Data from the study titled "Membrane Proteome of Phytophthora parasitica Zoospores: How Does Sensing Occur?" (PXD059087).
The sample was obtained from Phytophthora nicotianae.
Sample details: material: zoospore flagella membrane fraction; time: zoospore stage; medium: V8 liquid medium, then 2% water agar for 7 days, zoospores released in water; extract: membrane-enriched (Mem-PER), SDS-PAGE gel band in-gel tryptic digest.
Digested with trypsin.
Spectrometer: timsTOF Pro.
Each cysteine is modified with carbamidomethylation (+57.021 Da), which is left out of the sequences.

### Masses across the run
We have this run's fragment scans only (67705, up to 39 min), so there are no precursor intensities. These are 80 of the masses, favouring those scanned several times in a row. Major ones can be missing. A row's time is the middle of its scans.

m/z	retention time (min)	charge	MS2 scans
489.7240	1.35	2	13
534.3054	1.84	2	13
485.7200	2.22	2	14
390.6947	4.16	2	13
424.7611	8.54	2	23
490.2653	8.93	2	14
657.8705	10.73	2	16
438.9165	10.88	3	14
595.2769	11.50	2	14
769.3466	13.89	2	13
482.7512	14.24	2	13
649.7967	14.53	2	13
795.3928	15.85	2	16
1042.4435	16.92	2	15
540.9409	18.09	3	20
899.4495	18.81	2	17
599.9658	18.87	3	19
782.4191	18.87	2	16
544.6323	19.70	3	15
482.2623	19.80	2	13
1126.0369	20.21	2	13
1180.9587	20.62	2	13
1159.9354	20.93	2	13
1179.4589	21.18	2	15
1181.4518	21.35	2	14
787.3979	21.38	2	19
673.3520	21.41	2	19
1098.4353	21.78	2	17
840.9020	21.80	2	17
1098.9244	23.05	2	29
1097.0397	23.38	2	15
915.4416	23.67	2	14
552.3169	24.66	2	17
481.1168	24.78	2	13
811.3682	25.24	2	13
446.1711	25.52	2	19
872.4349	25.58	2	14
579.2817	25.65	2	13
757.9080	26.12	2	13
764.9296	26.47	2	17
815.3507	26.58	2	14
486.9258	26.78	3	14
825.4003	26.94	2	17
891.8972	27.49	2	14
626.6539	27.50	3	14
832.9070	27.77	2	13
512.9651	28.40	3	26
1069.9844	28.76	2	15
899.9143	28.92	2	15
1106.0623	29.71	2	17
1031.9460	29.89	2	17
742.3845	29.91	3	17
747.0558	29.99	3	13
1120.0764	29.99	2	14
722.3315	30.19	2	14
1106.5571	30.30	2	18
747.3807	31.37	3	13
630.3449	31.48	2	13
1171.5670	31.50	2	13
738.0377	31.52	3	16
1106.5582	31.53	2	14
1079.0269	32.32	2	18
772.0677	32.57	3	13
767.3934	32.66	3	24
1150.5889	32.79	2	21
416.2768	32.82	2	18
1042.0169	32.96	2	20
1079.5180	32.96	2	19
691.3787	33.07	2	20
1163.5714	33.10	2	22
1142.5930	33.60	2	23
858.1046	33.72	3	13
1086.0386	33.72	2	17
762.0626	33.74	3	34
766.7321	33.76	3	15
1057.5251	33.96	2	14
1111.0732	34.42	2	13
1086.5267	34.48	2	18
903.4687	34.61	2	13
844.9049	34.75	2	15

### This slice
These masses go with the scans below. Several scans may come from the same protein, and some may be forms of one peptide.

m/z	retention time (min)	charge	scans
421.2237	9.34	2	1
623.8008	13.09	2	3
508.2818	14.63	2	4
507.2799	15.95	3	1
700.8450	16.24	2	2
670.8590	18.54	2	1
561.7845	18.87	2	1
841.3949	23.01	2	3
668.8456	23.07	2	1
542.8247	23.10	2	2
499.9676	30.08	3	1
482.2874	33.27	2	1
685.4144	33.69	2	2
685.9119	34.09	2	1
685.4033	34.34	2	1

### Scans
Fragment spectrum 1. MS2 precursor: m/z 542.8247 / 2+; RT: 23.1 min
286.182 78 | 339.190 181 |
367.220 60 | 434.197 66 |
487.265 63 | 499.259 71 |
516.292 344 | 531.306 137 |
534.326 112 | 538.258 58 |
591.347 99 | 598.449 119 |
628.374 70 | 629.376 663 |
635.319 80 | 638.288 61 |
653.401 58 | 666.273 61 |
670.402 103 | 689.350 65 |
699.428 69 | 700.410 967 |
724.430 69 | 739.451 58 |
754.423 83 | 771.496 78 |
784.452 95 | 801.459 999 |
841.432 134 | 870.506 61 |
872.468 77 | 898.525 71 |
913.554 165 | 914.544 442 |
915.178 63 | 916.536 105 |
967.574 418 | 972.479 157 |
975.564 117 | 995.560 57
What each peak is: 516.29 [y5], 629.38 [y6], 700.41 [y7], 801.46 [y8], 914.54 [y9], 499.26 [y5-NH3], 967.57 [y10-H2O]
Call: VALTAIQGVGR - 99%

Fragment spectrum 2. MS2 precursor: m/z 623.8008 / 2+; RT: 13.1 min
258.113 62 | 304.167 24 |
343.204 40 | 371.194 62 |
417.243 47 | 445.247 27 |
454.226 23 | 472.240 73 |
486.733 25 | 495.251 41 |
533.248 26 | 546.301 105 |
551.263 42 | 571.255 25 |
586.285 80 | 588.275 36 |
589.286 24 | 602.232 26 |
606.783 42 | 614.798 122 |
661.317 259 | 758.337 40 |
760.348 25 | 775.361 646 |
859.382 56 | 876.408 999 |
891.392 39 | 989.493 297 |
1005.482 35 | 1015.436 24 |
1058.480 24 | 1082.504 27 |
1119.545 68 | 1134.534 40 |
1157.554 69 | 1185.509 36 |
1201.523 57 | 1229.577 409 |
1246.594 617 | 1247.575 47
What each peak is: 417.24 [y3], 661.32 [y5], 775.36 [y6], 876.41 [y7], 989.49 [y8], 495.25 [y8^2], 371.19 [b4], 472.24 [b5], 586.29 [b6], 758.34 [y6-NH3], 859.38 [y7-NH3], 486.73 [y8-NH3^2], 551.26 [y9-NH3^2], 1157.55 [y10-H2O], 454.23 [b5-H2O], 614.80 [p-H2O^2], 1246.59 [p]
Call: AGELTNDEIER - 99%

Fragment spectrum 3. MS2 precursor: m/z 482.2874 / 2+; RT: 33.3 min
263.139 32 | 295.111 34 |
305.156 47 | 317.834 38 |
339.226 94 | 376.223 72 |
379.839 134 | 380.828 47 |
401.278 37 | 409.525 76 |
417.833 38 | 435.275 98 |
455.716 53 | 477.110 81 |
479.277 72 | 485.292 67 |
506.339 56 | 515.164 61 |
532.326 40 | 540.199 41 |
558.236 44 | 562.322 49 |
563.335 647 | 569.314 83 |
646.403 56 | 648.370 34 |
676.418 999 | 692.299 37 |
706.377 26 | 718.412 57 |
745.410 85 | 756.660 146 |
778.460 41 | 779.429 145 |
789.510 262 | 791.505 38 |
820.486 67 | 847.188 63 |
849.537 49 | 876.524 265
What each peak is: 435.28 [y3], 563.34 [y4], 676.42 [y5], 789.51 [y6], 876.52 [y7]
Call: SSLLQIFR - 99%

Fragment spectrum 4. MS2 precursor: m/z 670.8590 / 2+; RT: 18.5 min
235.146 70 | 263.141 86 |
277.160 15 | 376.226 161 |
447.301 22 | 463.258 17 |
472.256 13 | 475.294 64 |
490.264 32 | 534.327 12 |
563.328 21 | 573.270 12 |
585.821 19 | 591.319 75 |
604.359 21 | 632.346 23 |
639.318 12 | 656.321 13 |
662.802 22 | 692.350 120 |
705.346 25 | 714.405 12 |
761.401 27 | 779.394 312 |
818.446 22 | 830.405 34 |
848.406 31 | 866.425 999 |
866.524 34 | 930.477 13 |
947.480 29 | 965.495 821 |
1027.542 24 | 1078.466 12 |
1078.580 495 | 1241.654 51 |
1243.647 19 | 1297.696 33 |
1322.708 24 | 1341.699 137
What each peak is: 490.26 [y4], 591.32 [y5], 779.39 [y7], 866.43 [y8], 965.50 [y9], 1078.58 [y10], 1241.65 [y11], 263.14 [b2], 376.23 [b3], 475.29 [b4], 472.26 [y4-H2O], 947.48 [y9-H2O], 235.15 [a2], 447.30 [a4], 463.26 [internal YIVS]
Call: VYIVSSTTTVDR - 99%

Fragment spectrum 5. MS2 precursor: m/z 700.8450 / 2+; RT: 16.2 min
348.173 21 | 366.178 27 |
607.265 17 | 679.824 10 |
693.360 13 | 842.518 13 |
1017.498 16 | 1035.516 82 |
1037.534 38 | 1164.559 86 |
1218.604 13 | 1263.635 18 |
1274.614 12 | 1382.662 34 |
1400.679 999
What each peak is: 607.27 [y5], 1035.52 [y9], 1164.56 [y10], 1263.64 [y11], 366.18 [b3], 1017.50 [y9-H2O], 348.17 [b3-H2O]
Call: HVEPFALGSCQR - 90%

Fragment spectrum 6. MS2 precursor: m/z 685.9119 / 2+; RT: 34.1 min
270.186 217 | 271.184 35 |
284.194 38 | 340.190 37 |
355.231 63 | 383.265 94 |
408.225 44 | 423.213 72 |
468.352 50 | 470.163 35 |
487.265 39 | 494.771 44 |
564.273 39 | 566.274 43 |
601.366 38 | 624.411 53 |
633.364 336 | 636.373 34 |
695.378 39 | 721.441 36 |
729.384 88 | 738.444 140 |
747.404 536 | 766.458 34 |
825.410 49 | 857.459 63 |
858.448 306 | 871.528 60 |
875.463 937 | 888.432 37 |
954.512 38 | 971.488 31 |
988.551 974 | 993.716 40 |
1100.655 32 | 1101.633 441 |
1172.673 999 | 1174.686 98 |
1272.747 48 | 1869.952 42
What each peak is: 633.36 [y5], 747.40 [y6], 875.46 [y7], 988.55 [y8], 494.77 [y8^2], 1101.63 [y9], 1172.67 [y10], 636.37 [y11^2], 270.19 [b3], 383.27 [b4], 624.41 [b6], 738.44 [b7], 858.45 [y7-NH3], 340.19 [internal PLQ[Deamidated]]
Call: VVAIIQNPLQ[Deamidated]FK - 90%

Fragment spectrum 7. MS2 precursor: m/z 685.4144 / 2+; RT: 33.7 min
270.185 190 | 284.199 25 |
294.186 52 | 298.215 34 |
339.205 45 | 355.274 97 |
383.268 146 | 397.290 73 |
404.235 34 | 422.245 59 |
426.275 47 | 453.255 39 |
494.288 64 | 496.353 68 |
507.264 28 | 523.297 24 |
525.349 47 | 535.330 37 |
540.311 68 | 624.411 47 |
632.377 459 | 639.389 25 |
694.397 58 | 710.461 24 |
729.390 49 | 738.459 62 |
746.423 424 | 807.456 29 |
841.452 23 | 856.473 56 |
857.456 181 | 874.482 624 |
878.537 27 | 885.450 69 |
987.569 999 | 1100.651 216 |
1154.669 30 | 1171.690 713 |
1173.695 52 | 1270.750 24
Compared with scan 6, the neutral mass is about 0.99 Da lighter. Shared peaks include that scan's b3, b4, b6 and b7. Moved by the same mass: scan 6's y5 to 632.38, y6 to 746.42, y7 to 874.48, y8 to 987.57, y9 to 1100.65.
What each peak is: 294.19 [y2], 422.25 [y3], 535.33 [y4], 632.38 [y5], 746.42 [y6], 874.48 [y7], 987.57 [y8], 494.29 [y8^2], 1100.65 [y9], 1171.69 [y10], 1270.75 [y11], 270.19 [b3], 383.27 [b4], 496.35 [b5], 624.41 [b6], 738.46 [b7], 404.24 [y3-H2O], 729.39 [y6-NH3], 857.46 [y7-NH3], 1154.67 [y10-NH3], 355.27 [a4], 710.46 [a7], 284.20 [internal VAI], 298.22 [internal AII], 339.21 [internal PLQ], 426.28 [internal AIIQ]
Call: VVAIIQNPLQFK - 99%

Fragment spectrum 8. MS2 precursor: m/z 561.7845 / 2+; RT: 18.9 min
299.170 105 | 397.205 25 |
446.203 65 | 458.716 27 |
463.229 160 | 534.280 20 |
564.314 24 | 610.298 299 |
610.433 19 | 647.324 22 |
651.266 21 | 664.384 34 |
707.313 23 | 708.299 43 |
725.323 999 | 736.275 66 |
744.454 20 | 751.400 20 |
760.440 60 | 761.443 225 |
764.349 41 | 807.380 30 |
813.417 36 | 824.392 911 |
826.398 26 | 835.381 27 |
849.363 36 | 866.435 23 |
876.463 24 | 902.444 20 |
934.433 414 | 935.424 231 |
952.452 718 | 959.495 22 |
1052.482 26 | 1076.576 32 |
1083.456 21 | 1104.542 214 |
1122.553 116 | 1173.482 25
What each peak is: 463.23 [y4], 610.30 [y5], 725.32 [y6], 824.39 [y7], 952.45 [y8], 299.17 [b3], 446.20 [y4-NH3], 707.31 [y6-H2O], 708.30 [y6-NH3], 934.43 [y8-H2O], 935.42 [y8-NH3], 1122.55 [p]
Call: GIQVDFNSSR - 99%

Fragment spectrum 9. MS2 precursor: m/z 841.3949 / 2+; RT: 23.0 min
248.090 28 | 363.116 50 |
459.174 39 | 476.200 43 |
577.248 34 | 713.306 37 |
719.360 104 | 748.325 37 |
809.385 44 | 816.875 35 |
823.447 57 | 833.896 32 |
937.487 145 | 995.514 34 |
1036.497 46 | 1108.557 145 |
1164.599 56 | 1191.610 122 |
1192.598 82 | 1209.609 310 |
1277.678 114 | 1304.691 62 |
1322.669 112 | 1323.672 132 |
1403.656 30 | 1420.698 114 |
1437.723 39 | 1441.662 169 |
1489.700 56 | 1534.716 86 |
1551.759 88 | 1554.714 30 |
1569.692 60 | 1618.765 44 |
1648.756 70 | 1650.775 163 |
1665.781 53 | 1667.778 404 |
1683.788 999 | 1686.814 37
What each peak is: no ion series assigned
Call: unassigned

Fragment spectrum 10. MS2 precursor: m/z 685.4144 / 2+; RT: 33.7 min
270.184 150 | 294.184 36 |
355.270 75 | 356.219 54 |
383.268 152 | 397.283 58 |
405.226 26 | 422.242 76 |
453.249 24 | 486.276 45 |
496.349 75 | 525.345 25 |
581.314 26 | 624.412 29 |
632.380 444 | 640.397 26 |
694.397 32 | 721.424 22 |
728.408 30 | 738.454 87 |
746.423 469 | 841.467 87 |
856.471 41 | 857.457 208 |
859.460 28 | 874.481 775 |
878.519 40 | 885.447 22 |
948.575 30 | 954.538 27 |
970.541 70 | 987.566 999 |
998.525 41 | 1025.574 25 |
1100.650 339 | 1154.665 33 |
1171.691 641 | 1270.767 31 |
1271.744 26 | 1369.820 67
Same precursor as scan 7 and at about the same time. The peaks in common include scan 7's y3, y5, y6, y7, y8, y9, y10 and y11.
What each peak is: 294.18 [y2], 422.24 [y3], 632.38 [y5], 746.42 [y6], 874.48 [y7], 987.57 [y8], 1100.65 [y9], 1171.69 [y10], 1270.77 [y11], 270.18 [b3], 383.27 [b4], 496.35 [b5], 624.41 [b6], 738.45 [b7], 857.46 [y7-NH3], 970.54 [y8-NH3], 1154.67 [y10-NH3], 721.42 [b7-NH3], 355.27 [a4], 1369.82 [p], 397.28 [internal VAII], 453.25 [internal IQNP], 486.28 [internal PLQF]
Call: VVAIIQNPLQFK - 99%

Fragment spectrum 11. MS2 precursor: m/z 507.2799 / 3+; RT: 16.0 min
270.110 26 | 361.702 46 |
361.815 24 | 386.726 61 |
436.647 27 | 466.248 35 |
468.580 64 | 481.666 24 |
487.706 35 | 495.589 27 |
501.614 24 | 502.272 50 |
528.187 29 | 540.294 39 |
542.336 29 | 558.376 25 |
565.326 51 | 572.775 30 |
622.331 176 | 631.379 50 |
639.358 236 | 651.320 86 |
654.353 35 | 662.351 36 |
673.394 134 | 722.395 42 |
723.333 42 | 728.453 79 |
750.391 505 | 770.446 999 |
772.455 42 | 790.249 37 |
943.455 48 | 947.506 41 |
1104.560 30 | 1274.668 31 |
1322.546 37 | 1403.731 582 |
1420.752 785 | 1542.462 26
What each peak is: 673.39 [y6], 770.45 [y7], 662.35 [y12^2], 1420.75 [y13], 622.33 [b6], 750.39 [b7], 1403.73 [y13-NH3], 722.40 [a7], 270.11 [internal PDG], 651.32 [internal PRPDGQ]
Call: VPRPDGQPDQLGLK - 90%

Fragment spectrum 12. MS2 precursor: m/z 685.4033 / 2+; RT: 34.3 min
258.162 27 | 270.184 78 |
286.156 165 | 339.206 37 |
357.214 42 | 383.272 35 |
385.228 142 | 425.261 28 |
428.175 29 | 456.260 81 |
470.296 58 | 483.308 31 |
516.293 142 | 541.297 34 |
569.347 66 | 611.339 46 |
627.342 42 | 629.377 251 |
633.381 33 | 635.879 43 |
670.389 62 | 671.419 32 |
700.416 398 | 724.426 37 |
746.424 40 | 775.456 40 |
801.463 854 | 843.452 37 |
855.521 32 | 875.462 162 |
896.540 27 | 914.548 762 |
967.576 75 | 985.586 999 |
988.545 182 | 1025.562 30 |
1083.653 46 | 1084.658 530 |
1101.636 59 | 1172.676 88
Against scan 1, this peptide measures about 285.16 Da heavier. Shared peaks include that scan's y5, y6, y7, y8 and y9.
What each peak is: 516.29 [y5], 629.38 [y6], 700.42 [y7], 801.46 [y8], 914.55 [y9], 985.59 [y10], 1084.66 [y11], 635.88 [y12^2], 286.16 [b2], 385.23 [b3], 456.26 [b4], 569.35 [b5], 670.39 [b6], 896.54 [y9-H2O], 967.58 [y10-H2O], 258.16 [a2], 357.21 [internal ALTA]
Call: VWVALTAIQGVGR - 99%

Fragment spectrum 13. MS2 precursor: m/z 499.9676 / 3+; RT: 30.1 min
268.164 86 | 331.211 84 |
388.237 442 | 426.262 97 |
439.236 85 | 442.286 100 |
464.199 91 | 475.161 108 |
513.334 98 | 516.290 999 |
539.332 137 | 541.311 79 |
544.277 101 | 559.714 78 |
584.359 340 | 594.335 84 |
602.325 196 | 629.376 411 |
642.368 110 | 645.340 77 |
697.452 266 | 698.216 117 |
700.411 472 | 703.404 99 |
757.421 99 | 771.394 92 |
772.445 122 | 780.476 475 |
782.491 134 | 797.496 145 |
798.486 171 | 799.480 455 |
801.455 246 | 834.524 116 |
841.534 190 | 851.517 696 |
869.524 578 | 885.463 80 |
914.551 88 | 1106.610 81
Relative to scan 12, this peptide measures about 128.09 Da heavier. Shared peaks include scan 12's y5, y6, y7, y8 and y9. Shifted by that mass: scan 12's b4 to 584.36 (b5 here), b5 to 697.45 (b6 here), b6 to 798.49 (b7 here).
What each peak is: 331.21 [y3], 388.24 [y4], 516.29 [y5], 629.38 [y6], 700.41 [y7], 801.46 [y8], 914.55 [y9], 584.36 [b5], 697.45 [b6], 798.49 [b7], 869.52 [b8], 780.48 [b7-H2O], 851.52 [b8-H2O], 426.26 [b8-H2O^2], 841.53 [a8]
Call: KVWVALTAIQGVGR - 99%

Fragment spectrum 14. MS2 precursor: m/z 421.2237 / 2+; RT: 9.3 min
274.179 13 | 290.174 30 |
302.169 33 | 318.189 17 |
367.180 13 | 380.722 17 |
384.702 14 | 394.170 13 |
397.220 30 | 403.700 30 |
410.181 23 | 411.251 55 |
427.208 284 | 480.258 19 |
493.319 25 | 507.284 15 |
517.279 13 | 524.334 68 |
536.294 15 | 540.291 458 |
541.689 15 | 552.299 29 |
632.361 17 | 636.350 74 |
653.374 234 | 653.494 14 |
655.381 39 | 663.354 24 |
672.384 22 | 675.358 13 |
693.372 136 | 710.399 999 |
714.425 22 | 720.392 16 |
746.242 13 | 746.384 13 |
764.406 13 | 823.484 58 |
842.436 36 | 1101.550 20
What each peak is: 427.21 [y3], 540.29 [y4], 653.37 [y5], 710.40 [y6], 552.30 [b5], 410.18 [y3-NH3], 636.35 [y5-NH3], 318.19 [y5-H2O^2], 693.37 [y6-NH3]
Call: MGLLHDR - 99%

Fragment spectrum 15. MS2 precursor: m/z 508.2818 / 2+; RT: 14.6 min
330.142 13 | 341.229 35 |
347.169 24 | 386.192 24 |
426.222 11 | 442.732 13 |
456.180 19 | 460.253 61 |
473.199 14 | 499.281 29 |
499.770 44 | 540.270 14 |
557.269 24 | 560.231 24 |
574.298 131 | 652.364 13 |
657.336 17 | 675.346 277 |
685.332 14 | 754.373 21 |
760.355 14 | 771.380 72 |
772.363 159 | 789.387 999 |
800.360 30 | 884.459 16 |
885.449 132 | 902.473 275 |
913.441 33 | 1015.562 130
What each peak is: 347.17 [y3], 460.25 [y4], 574.30 [y5], 675.35 [y6], 789.39 [y7], 902.47 [y8], 330.14 [y3-NH3], 557.27 [y5-NH3], 657.34 [y6-H2O], 771.38 [y7-H2O], 772.36 [y7-NH3], 386.19 [y7-H2O^2], 884.46 [y8-H2O], 885.45 [y8-NH3], 442.73 [y8-H2O^2], 652.36 [b6-NH3], 499.28 [p-H2O^2], 499.77 [p-NH3^2], 1015.56 [p]
Call: ILNTNIDGR - 99%

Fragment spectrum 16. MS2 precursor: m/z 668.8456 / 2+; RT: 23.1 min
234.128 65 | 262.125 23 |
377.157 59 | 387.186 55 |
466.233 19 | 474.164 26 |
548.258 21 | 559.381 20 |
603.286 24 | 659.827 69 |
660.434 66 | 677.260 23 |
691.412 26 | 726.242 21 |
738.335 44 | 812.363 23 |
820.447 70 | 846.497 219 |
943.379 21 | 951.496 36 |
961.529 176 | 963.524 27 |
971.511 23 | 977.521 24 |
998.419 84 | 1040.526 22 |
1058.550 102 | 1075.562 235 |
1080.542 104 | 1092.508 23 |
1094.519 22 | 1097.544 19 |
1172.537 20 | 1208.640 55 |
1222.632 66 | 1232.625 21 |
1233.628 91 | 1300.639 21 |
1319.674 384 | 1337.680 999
What each peak is: 559.38 [y5], 660.43 [y6], 846.50 [y8], 961.53 [y9], 1075.56 [y10], 1222.63 [y11], 677.26 [b6], 1058.55 [y10-NH3], 474.16 [b4-NH3], 1172.54 [b11-H2O], 234.13 [a2], 659.83 [p-H2O^2]
Call: NFNDGETSIIVK - 99%
Likely interfering peptide: EKEMEAFLAAAK (2+), giving 387.19 [b3], 691.41 [y7], 951.50 [y9], 1080.54 [y10], 1208.64 [y11]

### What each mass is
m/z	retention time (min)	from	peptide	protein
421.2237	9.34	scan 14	MGLLHDR	Uncharacterized protein (W2IDM3)
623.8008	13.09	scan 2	AGELTNDEIER	40S ribosomal protein S18 (A0A0W8BZL3)
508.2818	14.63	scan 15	ILNTNIDGR	40S ribosomal protein S18 (A0A0W8BZL3)
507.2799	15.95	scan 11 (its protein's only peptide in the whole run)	VPRPDGQPDQLGLK	Intraflagellar transport protein 46 (A0A0W8C0E7) (rests on one peptide)
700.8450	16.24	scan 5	HVEPFALGSCQR	Uncharacterized protein (W2IDM3)
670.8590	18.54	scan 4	VYIVSSTTTVDR	ribose-phosphate diphosphokinase (W2LPU5)
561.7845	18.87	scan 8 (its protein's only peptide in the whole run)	GIQVDFNSSR	Uncharacterized protein (A0A0W8C3D3) (rests on one peptide)
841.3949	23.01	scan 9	unknown	-
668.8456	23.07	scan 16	NFNDGETSIIVK	ribose-phosphate diphosphokinase (W2LPU5)
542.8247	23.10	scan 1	VALTAIQGVGR	40S ribosomal protein S18 (A0A0W8BZL3)
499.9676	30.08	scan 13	KVWVALTAIQGVGR	40S ribosomal protein S18 (A0A0W8BZL3)
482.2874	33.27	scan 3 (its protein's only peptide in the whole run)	SSLLQIFR	Tauropine dehydrogenase (W2I3W1) (rests on one peptide)
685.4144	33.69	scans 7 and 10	VVAIIQNPLQFK	40S ribosomal protein S18 (A0A0W8BZL3)
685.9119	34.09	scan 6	VVAIIQNPLQ[Deamidated]FK	40S ribosomal protein S18 (A0A0W8BZL3)
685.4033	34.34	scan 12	VWVALTAIQGVGR	40S ribosomal protein S18 (A0A0W8BZL3)

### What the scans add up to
- Scans 1, 2, 6, 7, 10, 12, 13 and 15: 6 peptides of 40S ribosomal protein S18 (AM587_10004270, A0A0W8BZL3). These scans cover residues 22-30, 32-45 and 63-85 of its 159 residues.
- Scans 4 and 16: 2 peptides of ribose-phosphate diphosphokinase (L914_04451, W2LPU5). These scans cover residues 111-122 and 130-141 of its 396 residues.
- Scans 5 and 14: 2 peptides of Uncharacterized protein (L915_15169, W2IDM3). These scans cover residues 104-110 and 127-138 of its 181 residues.